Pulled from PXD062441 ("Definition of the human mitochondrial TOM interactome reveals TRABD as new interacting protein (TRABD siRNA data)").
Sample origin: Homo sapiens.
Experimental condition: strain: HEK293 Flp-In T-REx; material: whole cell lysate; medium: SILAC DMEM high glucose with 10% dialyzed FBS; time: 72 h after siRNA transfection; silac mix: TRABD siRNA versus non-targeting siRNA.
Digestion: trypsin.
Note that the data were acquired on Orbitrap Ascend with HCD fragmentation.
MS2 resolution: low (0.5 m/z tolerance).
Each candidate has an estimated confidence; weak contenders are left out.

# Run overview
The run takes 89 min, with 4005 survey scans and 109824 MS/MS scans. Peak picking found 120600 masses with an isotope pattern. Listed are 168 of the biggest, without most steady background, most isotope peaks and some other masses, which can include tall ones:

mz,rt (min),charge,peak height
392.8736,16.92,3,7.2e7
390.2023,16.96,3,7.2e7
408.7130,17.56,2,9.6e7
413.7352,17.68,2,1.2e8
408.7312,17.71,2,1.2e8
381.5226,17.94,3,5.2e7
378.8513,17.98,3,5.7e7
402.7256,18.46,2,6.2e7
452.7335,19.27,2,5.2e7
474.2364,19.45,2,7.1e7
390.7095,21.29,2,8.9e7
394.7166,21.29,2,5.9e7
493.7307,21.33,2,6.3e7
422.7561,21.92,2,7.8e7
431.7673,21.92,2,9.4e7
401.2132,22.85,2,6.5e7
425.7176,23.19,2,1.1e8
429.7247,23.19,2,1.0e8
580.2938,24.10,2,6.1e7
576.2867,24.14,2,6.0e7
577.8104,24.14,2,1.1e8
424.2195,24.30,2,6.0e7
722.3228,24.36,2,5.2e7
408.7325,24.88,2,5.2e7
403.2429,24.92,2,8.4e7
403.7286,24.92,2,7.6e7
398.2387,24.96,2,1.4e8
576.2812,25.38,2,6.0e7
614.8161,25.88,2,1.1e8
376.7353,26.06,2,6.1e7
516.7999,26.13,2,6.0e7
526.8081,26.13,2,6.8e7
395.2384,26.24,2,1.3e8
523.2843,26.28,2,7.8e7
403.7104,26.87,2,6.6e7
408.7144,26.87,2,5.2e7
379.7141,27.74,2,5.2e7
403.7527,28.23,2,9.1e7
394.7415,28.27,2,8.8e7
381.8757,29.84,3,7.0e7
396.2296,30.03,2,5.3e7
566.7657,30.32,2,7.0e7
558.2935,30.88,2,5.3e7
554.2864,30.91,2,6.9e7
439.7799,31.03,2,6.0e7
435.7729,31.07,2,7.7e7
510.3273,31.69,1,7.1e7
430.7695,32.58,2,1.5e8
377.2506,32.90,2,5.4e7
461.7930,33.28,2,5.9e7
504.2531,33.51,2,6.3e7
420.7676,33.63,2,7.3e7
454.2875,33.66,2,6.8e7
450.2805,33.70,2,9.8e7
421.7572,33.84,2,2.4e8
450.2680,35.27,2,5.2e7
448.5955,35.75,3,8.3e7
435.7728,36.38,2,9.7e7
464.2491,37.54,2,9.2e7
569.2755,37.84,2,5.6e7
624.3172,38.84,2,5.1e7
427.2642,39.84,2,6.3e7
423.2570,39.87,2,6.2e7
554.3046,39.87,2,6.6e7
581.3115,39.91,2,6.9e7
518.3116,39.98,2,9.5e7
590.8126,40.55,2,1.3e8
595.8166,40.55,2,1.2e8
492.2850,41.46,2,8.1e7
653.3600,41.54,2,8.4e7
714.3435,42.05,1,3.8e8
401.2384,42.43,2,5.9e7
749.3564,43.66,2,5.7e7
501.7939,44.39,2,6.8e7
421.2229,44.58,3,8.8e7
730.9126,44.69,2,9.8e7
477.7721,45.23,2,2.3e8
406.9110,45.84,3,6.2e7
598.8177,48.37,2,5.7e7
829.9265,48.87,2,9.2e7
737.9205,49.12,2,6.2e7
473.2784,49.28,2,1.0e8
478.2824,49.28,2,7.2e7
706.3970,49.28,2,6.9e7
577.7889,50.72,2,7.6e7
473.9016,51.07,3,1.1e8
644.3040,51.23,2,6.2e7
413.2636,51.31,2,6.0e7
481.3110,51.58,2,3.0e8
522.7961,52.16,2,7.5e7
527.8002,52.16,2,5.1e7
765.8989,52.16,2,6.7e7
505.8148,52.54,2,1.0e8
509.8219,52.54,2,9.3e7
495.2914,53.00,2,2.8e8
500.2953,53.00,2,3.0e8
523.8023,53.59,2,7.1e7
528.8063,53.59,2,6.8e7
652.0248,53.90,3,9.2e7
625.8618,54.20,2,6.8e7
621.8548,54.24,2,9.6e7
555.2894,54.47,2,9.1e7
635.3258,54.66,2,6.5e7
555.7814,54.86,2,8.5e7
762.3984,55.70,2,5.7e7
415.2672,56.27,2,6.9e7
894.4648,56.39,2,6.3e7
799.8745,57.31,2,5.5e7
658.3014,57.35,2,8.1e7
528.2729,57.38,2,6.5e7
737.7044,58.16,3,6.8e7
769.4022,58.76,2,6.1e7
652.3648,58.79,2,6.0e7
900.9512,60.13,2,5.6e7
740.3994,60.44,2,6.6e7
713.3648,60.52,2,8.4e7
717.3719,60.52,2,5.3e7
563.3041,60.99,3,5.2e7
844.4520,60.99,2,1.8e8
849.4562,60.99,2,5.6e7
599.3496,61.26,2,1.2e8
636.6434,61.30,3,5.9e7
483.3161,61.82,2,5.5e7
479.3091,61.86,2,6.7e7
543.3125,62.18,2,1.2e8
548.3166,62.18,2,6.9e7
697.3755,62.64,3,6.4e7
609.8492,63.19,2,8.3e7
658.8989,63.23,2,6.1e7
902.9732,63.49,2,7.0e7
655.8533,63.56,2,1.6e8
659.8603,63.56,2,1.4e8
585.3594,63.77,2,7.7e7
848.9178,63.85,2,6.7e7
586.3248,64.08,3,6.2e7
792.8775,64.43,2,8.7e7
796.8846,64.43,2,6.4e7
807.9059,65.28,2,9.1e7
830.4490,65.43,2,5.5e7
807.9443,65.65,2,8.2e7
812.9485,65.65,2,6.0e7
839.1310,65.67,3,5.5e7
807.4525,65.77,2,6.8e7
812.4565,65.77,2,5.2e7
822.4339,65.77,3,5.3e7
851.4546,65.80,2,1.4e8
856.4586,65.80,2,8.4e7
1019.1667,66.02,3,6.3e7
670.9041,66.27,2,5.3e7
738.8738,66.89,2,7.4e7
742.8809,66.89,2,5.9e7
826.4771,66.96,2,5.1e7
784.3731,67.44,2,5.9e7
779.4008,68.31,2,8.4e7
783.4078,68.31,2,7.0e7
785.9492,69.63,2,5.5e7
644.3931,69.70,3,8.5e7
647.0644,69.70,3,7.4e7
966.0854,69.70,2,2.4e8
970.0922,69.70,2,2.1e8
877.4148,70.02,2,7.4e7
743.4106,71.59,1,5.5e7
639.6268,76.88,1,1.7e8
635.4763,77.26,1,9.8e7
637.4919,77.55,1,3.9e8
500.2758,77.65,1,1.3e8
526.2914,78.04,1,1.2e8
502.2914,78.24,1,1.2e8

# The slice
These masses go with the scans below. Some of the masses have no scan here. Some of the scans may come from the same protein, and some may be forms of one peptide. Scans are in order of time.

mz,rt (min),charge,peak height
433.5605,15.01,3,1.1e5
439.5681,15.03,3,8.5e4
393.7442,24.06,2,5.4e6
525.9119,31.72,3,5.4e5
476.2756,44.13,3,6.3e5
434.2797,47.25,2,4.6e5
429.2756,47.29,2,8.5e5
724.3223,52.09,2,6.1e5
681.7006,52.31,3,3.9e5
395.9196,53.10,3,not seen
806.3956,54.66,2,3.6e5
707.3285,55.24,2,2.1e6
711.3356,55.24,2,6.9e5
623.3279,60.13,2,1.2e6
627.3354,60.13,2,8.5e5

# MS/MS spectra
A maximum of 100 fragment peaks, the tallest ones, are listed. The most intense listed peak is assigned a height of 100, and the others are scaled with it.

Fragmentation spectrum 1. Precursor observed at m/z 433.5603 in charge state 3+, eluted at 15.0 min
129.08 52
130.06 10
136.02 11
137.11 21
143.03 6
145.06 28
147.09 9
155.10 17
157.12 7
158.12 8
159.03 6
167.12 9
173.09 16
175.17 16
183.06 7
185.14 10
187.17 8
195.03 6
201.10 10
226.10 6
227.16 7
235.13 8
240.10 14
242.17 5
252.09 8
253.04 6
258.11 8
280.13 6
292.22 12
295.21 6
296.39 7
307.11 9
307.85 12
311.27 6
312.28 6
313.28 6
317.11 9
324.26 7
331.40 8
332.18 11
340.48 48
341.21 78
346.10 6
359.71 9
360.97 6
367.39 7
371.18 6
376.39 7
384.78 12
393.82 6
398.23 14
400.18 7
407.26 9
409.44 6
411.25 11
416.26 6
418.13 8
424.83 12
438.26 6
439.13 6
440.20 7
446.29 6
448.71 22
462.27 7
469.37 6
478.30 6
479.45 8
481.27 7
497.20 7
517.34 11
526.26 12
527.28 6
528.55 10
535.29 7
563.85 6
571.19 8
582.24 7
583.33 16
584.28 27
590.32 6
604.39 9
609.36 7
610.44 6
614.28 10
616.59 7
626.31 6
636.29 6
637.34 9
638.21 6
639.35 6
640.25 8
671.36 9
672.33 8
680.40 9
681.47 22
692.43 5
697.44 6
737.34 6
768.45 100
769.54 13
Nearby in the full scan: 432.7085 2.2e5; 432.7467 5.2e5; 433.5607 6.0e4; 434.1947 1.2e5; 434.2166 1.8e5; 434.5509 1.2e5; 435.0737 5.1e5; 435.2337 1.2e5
Proposed sequence: TATEKPGPAEAAR (prob. 0.99)
Protein: NADPH:adrenodoxin oxidoreductase, mitochondrial (FDXR, P22570)
Labelled peaks: a2 (145.06); b2-H2O (155.10); b2 (173.09); y1 (175.17); y6^2 (307.85); y3 (317.11); y8^2 (384.78); y4 (446.29); y9^2 (448.71); y5 (517.34); y6 (614.28); y7 (671.36); y8 (768.45); y8 iso1 (769.54)

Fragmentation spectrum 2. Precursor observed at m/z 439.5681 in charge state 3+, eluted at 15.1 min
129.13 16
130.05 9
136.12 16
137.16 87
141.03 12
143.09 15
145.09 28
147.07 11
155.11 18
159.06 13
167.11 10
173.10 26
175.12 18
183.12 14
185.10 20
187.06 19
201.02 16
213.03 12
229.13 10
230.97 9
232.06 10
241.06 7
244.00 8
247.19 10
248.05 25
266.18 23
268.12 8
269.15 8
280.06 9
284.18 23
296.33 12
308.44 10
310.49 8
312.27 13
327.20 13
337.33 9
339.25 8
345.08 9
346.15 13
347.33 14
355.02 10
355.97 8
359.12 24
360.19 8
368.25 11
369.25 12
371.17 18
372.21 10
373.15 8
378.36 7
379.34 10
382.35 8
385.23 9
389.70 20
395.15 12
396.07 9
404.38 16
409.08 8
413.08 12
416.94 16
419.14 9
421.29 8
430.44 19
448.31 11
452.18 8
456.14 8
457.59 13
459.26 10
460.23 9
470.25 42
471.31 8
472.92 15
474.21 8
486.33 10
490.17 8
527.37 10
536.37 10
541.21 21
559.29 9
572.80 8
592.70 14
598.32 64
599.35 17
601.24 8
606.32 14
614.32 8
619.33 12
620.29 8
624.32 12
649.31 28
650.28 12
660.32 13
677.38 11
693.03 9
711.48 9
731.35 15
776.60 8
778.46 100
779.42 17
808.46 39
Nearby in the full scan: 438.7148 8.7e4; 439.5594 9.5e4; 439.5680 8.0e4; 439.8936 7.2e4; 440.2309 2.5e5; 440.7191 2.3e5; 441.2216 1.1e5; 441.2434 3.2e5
Proposed sequence: TATEK[Label:13C(6)15N(2)]PGPAEAAR[Label:13C(6)15N(4)] (prob. 0.99)
Protein: NADPH:adrenodoxin oxidoreductase, mitochondrial (FDXR, P22570)
Labelled peaks: a2 (145.09); b2 (173.10); y1 (185.10); y3 (327.20); b7^2 (347.33); y8^2 (389.70); y4 (456.14); y5 (527.37); y11^2 (572.80); y6 (624.32); y8 (778.46); y8 iso1 (779.42)

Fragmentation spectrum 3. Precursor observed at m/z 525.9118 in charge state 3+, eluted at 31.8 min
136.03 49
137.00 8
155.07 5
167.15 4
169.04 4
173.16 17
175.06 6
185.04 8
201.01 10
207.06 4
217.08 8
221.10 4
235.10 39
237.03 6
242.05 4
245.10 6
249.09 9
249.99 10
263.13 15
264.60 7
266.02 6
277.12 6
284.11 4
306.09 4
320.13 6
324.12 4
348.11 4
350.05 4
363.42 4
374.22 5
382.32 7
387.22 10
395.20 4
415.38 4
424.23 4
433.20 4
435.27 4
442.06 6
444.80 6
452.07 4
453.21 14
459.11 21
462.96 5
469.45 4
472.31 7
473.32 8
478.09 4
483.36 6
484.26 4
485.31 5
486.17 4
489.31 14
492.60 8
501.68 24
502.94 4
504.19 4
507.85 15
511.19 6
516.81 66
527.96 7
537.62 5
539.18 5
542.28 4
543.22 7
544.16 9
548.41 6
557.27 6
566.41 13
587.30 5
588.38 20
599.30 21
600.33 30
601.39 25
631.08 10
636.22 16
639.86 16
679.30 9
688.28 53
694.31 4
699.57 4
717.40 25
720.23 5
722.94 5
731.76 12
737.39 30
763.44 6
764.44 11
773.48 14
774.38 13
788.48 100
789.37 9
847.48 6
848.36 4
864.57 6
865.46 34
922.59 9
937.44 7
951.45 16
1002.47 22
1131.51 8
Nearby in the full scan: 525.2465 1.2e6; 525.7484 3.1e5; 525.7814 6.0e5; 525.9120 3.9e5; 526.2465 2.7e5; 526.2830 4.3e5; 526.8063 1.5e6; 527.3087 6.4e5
Proposed sequence: ISPFEHQTYC[Carbamidomethyl]QR[Label:13C(6)15N(4)] (prob. 0.99)
Protein: Mitogen-activated protein kinase 1 (MAPK1, P28482) (or a close relative)
Labelled peaks: Imm-Y (136.03); a2 (173.16); y1 (185.04); b2 (201.01); y6^2 (433.20); y3 (473.32); y7^2 (501.68); y8^2 (566.41); y4 (636.22); y9^2 (639.86); y10-H2O^2 (679.30); y10^2 (688.28); y11^2 (731.76); y5 (737.39); y6 (865.46); y7 (1002.47); y8 (1131.51)

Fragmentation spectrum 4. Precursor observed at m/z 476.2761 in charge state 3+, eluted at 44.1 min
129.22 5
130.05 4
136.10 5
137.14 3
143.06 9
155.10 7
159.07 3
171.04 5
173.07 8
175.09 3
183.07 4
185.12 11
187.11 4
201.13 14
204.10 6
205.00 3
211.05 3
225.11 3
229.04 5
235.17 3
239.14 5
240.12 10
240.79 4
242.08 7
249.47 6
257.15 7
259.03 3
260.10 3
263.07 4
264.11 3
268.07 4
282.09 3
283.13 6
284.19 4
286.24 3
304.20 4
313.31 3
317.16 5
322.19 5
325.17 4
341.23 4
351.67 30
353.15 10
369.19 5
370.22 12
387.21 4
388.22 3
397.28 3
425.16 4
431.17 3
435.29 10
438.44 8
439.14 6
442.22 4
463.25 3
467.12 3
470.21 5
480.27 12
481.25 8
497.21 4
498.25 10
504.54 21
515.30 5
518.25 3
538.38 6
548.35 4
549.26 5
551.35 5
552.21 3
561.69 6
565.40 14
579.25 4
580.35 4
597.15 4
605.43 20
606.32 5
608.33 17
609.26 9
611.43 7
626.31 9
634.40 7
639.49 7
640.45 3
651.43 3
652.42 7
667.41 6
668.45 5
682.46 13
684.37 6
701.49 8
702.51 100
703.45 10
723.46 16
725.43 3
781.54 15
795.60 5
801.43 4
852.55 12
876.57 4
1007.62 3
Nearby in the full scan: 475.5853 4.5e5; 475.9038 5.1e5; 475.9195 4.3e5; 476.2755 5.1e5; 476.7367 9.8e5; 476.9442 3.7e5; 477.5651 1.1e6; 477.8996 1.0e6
Proposed sequence: QQLQQVPGLLHR[Label:13C(6)15N(4)] (prob. 0.99)
Protein: Tubulin--tyrosine ligase-like protein 12 (TTLL12, Q14166)
Labelled peaks: y1 (185.12); b2-H2O (239.14); b2-NH3 (240.12); b2 (257.15); y2 (322.19); y6^2 (351.67); b3-NH3 (353.15); b3 (370.22); y3 (435.29); b4-H2O (480.27); b4 (498.25); y4 (548.35); y5 (605.43); y5 iso1 (606.32); b5-H2O (608.33); b5 (626.31); y6 (702.51); y6 iso1 (703.45); b6 (725.43); y7 (801.43)

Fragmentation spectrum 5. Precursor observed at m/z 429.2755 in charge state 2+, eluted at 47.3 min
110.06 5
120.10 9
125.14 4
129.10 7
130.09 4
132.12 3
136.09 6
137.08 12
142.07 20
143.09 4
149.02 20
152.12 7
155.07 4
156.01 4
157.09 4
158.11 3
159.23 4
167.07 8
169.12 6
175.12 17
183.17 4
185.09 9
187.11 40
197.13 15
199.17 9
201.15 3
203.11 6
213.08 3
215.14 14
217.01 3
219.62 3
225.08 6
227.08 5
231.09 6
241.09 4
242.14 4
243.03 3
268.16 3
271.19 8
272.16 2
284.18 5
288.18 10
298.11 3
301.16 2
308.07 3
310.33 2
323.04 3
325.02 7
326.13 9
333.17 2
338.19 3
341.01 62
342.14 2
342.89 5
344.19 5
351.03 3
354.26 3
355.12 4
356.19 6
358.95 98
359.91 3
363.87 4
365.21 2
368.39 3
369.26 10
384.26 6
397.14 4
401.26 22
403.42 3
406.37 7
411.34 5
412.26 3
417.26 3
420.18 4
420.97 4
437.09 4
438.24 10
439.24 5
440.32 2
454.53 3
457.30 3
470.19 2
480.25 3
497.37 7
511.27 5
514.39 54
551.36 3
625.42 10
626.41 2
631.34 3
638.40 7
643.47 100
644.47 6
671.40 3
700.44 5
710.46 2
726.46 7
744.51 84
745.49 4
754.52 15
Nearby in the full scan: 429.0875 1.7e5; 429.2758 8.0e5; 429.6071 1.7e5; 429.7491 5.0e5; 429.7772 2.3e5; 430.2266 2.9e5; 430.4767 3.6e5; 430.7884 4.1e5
Proposed sequence: LTELLLR (prob. 0.99)
Protein: NADPH:adrenodoxin oxidoreductase, mitochondrial (FDXR, P22570) (or a close relative)
Labelled peaks: y1-H2O (157.09); y1 (175.12); a2 (187.11); b2-H2O (197.13); b2 (215.14); y2-NH3 (271.19); y2 (288.18); b3-H2O (326.13); b3 (344.19); y3-NH3 (384.26); y3 (401.26); b4 (457.30); y4-NH3 (497.37); y4 (514.39); y5-H2O (625.42); y5 (643.47); y5 iso1 (644.47); y6-H2O (726.46); y6 (744.51); y6 iso1 (745.49)

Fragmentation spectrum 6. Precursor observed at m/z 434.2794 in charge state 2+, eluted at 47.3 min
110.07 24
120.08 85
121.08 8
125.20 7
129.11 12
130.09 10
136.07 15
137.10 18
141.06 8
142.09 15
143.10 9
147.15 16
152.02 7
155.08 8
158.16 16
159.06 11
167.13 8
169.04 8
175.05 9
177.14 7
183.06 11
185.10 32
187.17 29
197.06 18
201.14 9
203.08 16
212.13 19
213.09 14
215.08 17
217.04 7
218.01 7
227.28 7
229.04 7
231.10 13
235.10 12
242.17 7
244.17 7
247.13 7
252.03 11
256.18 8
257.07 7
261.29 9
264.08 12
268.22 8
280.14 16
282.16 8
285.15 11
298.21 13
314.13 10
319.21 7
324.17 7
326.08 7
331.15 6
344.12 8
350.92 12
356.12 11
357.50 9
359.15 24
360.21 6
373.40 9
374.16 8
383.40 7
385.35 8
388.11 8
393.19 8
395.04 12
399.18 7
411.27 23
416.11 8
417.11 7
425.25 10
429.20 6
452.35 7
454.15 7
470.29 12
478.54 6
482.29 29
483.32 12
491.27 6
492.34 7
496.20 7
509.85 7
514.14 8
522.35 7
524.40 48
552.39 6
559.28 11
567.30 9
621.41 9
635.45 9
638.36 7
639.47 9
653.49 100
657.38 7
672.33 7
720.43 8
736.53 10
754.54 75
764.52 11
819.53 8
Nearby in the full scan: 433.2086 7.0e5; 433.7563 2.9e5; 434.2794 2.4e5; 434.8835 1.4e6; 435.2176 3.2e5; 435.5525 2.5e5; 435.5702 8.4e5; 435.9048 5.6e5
Compared with scan 5, this peptide measures about 10.01 Da heavier. Recurring here: scan 5's b2 and b3. Shifted by that mass: that scan's y1 to 185.10, y2 to 298.21, y3 to 411.27, y4 to 524.40, y5 to 653.49.
Proposed sequence: LTELLLR[Label:13C(6)15N(4)] (prob. 0.99)
Protein: NADPH:adrenodoxin oxidoreductase, mitochondrial (FDXR, P22570) (or a close relative)
Labelled peaks: y1-H2O (167.13); y1 (185.10); a2 (187.17); b2-H2O (197.06); b2 (215.08); y2 (298.21); b3-H2O (326.08); b3 (344.12); y3 (411.27); p-H2O^2 (425.25); y4 (524.40); b5-H2O (552.39); y5-H2O (635.45); y5 (653.49); y6 (754.54)

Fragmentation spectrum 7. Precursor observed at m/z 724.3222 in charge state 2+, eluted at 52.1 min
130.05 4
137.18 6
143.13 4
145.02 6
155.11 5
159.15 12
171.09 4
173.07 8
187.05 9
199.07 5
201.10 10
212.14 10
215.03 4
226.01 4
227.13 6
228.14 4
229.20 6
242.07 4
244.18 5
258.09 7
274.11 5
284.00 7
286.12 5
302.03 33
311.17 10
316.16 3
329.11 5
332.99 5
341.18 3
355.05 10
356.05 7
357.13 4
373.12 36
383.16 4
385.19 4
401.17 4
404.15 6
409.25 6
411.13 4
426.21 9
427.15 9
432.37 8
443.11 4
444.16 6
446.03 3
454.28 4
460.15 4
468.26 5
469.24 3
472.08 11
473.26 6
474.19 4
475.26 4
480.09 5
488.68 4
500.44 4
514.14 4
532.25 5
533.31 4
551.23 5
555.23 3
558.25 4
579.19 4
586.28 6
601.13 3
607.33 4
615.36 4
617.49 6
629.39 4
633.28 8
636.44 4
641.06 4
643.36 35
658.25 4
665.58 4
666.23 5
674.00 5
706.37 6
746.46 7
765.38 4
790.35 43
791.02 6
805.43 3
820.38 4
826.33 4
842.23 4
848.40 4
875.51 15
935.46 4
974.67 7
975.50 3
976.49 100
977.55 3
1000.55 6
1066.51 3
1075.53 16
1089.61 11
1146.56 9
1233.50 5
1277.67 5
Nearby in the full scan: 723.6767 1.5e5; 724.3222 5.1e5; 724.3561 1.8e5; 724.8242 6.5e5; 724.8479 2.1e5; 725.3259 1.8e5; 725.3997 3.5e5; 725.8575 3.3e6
Proposed sequence: DGEAVWFGC[Carbamidomethyl]DVGK[Label:13C(6)15N(2)] (prob. 0.99)
Protein: Bleomycin hydrolase (BLMH, Q13867)
Labelled peaks: a2 (145.02); Imm-W (159.15); b2 (173.07); y2 (212.14); a3 (274.11); b3-H2O (284.00); b3 (302.03); y3 (311.17); b4-H2O (355.05); b4 (373.12); y4-NH3 (409.25); y4 (426.21); a5 (444.16); b5-H2O (454.28); b5 (472.08); y5 (586.28); y6 (643.36); b6 (658.25); y7 (790.35); b7 (805.43); y8 (976.49); y8 iso1 (977.55); y9 (1075.53); y10 (1146.56)

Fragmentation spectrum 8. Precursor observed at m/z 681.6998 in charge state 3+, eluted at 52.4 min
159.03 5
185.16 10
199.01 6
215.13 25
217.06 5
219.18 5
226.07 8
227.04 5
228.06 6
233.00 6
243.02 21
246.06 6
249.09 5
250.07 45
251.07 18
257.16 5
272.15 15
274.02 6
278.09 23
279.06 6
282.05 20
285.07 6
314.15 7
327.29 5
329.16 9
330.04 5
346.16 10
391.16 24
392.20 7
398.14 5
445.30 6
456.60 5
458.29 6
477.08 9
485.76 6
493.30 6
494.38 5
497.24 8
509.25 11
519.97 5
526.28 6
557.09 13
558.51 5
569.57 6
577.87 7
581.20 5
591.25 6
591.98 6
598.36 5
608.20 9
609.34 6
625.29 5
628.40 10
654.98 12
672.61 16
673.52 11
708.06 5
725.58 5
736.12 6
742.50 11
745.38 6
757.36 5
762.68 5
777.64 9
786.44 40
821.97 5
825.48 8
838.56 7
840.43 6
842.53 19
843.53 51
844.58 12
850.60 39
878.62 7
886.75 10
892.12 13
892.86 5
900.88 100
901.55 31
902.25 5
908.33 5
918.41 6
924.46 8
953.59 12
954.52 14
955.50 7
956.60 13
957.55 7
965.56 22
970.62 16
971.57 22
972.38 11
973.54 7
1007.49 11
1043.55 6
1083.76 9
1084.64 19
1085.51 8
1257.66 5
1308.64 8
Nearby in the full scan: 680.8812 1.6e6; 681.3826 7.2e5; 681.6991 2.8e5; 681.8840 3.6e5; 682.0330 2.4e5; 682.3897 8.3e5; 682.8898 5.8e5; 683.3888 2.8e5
Proposed sequence: LETGAPR[Label:13C(6)15N(4)]PPATVTNAVSWR[Label:13C(6)15N(4)] (prob. 0.99)
Protein: AP-1 complex subunit mu-1 (AP1M1, Q9BXS5)
Labelled peaks: Imm-W (159.03); y1 (185.16); a2 (215.13); b2 (243.02); y3 (458.29); y4 (557.09); y5 (628.40); y12^2 (654.98); y6 (742.50); y14^2 (786.44); y15^2 (821.97); y7 (843.53); y7 iso1 (844.58); y16^2 (850.60); y17-H2O^2 (892.12); y17^2 (900.88); y8-H2O (924.46); y18-H2O^2 (956.60); y18^2 (965.56); y9 (1043.55); y12 (1308.64)

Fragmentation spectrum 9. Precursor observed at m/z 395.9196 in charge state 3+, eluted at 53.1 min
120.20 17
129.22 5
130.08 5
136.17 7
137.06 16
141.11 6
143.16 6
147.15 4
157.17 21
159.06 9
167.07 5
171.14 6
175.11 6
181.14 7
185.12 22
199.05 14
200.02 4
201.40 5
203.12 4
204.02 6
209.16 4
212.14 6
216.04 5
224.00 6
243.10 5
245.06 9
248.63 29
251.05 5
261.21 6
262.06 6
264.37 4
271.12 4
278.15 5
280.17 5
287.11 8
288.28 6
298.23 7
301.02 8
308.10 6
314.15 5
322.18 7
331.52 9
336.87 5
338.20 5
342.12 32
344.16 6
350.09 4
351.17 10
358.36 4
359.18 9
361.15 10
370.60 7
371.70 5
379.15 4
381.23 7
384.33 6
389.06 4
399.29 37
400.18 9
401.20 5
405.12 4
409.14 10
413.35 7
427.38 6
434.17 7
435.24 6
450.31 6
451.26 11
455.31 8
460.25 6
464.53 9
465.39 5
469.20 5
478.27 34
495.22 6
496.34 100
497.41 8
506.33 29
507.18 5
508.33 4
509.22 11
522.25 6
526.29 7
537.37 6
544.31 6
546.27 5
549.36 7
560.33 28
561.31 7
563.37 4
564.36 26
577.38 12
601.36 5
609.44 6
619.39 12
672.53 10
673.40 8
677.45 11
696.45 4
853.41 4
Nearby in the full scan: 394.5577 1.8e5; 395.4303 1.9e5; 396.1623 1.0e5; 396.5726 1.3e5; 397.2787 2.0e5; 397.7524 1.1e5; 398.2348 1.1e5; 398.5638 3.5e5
Proposed sequence: VK[Label:13C(6)15N(2)]PPFIPTIR[Label:13C(6)15N(4)] (prob. 0.99)
Protein: Serine/threonine-protein kinase N2 (PKN2, Q16513)
Labelled peaks: Imm-F (120.20); y1 (185.12); y4^2 (248.63); y2 (298.23); y3 (399.29); y3 iso1 (400.18); y4-H2O (478.27); y4 (496.34); y4 iso1 (497.41); b5 (577.38); y5 (609.44); b6-H2O (672.53)

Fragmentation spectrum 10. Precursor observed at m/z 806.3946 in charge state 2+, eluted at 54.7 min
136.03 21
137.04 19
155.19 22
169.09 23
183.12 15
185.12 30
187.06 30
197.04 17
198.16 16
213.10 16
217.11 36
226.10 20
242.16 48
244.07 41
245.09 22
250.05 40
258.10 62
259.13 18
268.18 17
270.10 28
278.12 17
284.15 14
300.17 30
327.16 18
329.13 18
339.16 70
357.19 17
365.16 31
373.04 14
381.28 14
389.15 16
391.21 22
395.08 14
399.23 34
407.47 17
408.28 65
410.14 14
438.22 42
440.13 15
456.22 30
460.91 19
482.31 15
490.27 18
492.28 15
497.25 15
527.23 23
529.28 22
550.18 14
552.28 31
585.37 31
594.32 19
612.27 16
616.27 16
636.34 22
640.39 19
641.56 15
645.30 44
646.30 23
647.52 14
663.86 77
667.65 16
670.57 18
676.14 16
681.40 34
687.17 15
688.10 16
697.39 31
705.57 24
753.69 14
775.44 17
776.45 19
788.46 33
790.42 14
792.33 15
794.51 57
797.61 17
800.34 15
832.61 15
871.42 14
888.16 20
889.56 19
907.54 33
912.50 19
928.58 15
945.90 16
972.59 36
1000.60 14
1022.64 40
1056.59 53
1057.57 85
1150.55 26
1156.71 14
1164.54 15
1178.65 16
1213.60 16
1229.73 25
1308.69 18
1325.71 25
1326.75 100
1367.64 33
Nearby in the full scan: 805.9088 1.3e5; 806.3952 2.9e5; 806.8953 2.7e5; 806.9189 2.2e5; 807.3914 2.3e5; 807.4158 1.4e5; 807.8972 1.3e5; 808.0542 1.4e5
Proposed sequence: LMGC[Carbamidomethyl]QDILENVPGR[Label:13C(6)15N(4)] (prob. 0.99)
Protein: Serine/threonine-protein kinase N2 (PKN2, Q16513)
Labelled peaks: y1 (185.12); a2 (217.11); y2 (242.16); b2 (245.09); b3-H2O (284.15); y3 (339.16); y4 (438.22); y5 (552.28); y6 (681.40); y7-H2O (776.45); a7 (790.42); y7 (794.51); p-H2O^2 (797.61); b7-H2O (800.34); y8-H2O (889.56); y8 (907.54); y9 (1022.64); y10 (1150.55); y12 (1367.64)

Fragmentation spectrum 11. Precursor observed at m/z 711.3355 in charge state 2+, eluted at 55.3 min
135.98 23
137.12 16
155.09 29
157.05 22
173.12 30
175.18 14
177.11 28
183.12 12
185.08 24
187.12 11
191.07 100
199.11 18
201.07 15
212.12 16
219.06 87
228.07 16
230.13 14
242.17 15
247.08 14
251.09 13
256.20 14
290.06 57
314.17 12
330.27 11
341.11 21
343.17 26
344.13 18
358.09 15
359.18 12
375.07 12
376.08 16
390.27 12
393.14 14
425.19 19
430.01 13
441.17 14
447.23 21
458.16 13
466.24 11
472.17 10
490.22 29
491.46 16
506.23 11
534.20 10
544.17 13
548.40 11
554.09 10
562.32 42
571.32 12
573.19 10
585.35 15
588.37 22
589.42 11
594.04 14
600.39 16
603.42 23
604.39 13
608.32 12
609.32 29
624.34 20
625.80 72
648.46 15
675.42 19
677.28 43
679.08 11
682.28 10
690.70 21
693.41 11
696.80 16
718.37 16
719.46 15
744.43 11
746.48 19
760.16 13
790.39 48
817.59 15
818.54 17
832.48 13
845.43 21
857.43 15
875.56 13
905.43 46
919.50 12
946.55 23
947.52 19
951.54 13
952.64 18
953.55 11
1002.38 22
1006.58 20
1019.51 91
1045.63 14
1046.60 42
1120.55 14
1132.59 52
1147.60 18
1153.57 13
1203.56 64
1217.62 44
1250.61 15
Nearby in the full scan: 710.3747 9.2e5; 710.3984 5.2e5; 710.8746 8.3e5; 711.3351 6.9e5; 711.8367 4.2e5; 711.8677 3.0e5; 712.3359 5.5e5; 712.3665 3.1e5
Proposed sequence: AFALNDLDDYEK[Label:13C(6)15N(2)] (prob. 0.99)
Protein: Tubulin--tyrosine ligase-like protein 12 (TTLL12, Q14166)
Labelled peaks: Imm-Y (135.98); y1 (155.09); a2 (191.07); b2-H2O (201.07); b2 (219.06); b3 (290.06); y3 (447.23); y4 (562.32); y5 (677.28); y6 (790.39); y7 (905.43); y8-NH3 (1002.38); y8 (1019.51); b10-H2O (1120.55); y9 (1132.59); y10 (1203.56)

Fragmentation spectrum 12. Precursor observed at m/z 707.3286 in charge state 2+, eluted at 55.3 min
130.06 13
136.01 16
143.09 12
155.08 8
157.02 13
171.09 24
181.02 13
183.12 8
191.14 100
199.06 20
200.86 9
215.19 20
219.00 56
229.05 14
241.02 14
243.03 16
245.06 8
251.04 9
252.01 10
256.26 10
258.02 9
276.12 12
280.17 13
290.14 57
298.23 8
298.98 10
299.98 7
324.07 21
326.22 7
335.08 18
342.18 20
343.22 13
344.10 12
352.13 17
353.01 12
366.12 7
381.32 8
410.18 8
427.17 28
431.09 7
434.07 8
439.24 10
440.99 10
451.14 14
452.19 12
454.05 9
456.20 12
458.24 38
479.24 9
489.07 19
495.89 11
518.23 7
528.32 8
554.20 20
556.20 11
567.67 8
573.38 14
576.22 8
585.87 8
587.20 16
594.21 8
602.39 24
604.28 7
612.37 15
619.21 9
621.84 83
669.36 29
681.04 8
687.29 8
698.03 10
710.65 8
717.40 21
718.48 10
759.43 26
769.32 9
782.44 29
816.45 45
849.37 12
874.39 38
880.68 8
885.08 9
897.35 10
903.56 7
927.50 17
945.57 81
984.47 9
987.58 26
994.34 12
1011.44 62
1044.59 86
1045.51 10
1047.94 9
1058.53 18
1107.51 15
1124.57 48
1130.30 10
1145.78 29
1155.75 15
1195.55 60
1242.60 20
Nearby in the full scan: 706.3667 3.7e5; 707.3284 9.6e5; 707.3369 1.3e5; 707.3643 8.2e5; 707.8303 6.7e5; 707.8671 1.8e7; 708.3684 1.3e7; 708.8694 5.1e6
Compared with scan 11, this peptide measures about 8.01 Da lighter. The peaks in common include that scan's b2 and b3. Shifted by that mass: that scan's y3 to 439.24, y4 to 554.20, y5 to 669.36, y6 to 782.44, y7 to 897.35.
Proposed sequence: AFALNDLDDYEK (prob. 0.99)
Protein: Tubulin--tyrosine ligase-like protein 12 (TTLL12, Q14166)
Labelled peaks: y1-NH3 (130.06); Imm-Y (136.01); a2 (191.14); b2 (219.00); y2 (276.12); b3 (290.14); y3 (439.24); y4 (554.20); a6 (604.28); y5 (669.36); y6 (782.44); y7 (897.35); y8 (1011.44); y9-NH3 (1107.51); y9 (1124.57); y10 (1195.55)

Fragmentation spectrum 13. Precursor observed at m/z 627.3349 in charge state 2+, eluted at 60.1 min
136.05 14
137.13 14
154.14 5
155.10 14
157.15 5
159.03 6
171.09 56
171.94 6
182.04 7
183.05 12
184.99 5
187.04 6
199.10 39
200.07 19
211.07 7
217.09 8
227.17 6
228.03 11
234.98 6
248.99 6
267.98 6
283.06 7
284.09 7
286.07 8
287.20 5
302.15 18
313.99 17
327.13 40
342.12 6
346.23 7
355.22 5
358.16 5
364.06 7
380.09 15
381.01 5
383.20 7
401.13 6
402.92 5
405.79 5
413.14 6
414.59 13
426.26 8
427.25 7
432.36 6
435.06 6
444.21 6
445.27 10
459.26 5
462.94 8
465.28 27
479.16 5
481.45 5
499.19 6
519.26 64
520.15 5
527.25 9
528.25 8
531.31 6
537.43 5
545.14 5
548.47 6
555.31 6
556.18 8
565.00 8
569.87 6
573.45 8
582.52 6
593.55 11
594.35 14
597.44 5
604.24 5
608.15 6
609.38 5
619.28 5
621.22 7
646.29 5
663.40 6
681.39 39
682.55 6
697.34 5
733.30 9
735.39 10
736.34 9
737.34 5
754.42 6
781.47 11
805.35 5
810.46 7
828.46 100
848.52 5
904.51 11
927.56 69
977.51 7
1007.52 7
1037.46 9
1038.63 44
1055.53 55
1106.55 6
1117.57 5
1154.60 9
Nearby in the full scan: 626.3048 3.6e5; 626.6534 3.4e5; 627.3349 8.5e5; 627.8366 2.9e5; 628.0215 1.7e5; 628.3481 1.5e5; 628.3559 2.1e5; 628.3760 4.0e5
Proposed sequence: VVQVFSEYFK[Label:13C(6)15N(2)] (prob. 0.99)
Protein: AP-1 complex subunit mu-1 (AP1M1, Q9BXS5)
Labelled peaks: Imm-Y (136.05); y1-H2O (137.13); y1 (155.10); a2 (171.09); b2 (199.10); y2 (302.15); b3 (327.13); y6^2 (414.59); b4 (426.26); y3 (465.28); y8-H2O^2 (519.26); b5-H2O (555.31); b5 (573.45); y4 (594.35); y5-H2O (663.40); y5 (681.39); y5 iso1 (682.55); y6-H2O (810.46); y6 (828.46); y7 (927.56); y8-H2O (1037.46); y8 (1055.53); y9 (1154.60)

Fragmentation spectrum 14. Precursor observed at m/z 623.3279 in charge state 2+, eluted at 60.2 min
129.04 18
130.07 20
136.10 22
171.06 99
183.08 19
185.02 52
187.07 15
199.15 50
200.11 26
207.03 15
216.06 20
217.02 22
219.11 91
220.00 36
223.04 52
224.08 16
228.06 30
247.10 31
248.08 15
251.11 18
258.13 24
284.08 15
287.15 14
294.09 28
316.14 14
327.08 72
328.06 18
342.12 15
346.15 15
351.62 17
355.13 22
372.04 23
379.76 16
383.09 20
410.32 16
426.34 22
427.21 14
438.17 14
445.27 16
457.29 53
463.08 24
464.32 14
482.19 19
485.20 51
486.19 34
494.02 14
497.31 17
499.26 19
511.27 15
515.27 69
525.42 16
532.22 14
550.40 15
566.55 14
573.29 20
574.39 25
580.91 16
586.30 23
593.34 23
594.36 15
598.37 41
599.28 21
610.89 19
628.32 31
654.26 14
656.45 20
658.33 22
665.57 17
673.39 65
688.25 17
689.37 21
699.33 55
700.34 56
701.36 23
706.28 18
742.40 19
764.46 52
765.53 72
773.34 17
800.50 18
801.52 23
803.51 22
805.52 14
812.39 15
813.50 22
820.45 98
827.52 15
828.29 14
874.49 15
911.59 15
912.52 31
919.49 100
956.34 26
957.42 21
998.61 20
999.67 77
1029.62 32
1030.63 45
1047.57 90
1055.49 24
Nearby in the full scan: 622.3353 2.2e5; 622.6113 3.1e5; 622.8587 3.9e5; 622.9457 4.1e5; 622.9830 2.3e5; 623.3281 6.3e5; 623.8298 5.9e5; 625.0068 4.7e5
Compared with scan 13, the neutral mass is about 8.01 Da lighter. Shared peaks include that scan's b2, b4 and b5. Shifted by that mass: that scan's y2 to 294.09, y3 to 457.29, y4 to 586.30, y5 to 673.39, y6 to 820.45.
Proposed sequence: VVQVFSEYFK (prob. 0.99)
Protein: AP-1 complex subunit mu-1 (AP1M1, Q9BXS5)
Labelled peaks: Imm-Y (136.10); a2 (171.06); b2 (199.15); y2 (294.09); b4 (426.34); y3 (457.29); b5 (573.29); y4 (586.30); y5 (673.39); y6 (820.45); y7 (919.49); y8 (1047.57)

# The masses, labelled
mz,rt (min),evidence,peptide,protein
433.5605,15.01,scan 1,TATEKPGPAEAAR,FDXR
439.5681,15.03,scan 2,TATEK[Label:13C(6)15N(2)]PGPAEAAR[Label:13C(6)15N(4)],FDXR
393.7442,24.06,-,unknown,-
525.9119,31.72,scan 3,ISPFEHQTYC[Carbamidomethyl]QR[Label:13C(6)15N(4)],MAPK1 (or a close relative)
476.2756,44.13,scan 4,QQLQQVPGLLHR[Label:13C(6)15N(4)],TTLL12
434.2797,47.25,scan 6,LTELLLR[Label:13C(6)15N(4)],FDXR (or a close relative)
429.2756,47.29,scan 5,LTELLLR,FDXR (or a close relative)
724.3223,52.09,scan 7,DGEAVWFGC[Carbamidomethyl]DVGK[Label:13C(6)15N(2)],BLMH
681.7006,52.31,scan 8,LETGAPR[Label:13C(6)15N(4)]PPATVTNAVSWR[Label:13C(6)15N(4)],AP1M1
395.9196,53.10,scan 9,VK[Label:13C(6)15N(2)]PPFIPTIR[Label:13C(6)15N(4)],PKN2
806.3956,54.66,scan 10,LMGC[Carbamidomethyl]QDILENVPGR[Label:13C(6)15N(4)],PKN2
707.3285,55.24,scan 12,AFALNDLDDYEK,TTLL12
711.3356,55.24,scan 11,AFALNDLDDYEK[Label:13C(6)15N(2)],TTLL12
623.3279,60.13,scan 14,VVQVFSEYFK,AP1M1
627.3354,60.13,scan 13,VVQVFSEYFK[Label:13C(6)15N(2)],AP1M1

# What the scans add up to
- Scans 1, 2, 5 and 6: 2 peptides of NADPH:adrenodoxin oxidoreductase, mitochondrial (FDXR, P22570). These scans cover residues 276-295 of its 491 residues. 1 of the peptides could also come from a close relative.
- Scans 4, 11 and 12: 2 peptides of Tubulin--tyrosine ligase-like protein 12 (TTLL12, Q14166). These scans cover residues 133-144 and 499-510 of its 644 residues.
- Scans 8, 13 and 14: 2 peptides of AP-1 complex subunit mu-1 (AP1M1, Q9BXS5). These scans cover residues 87-96 and 142-160 of its 423 residues.
- Scans 9 and 10: 2 peptides of Serine/threonine-protein kinase N2 (PKN2, Q16513). These scans cover residues 335-348 and 929-938 of its 984 residues.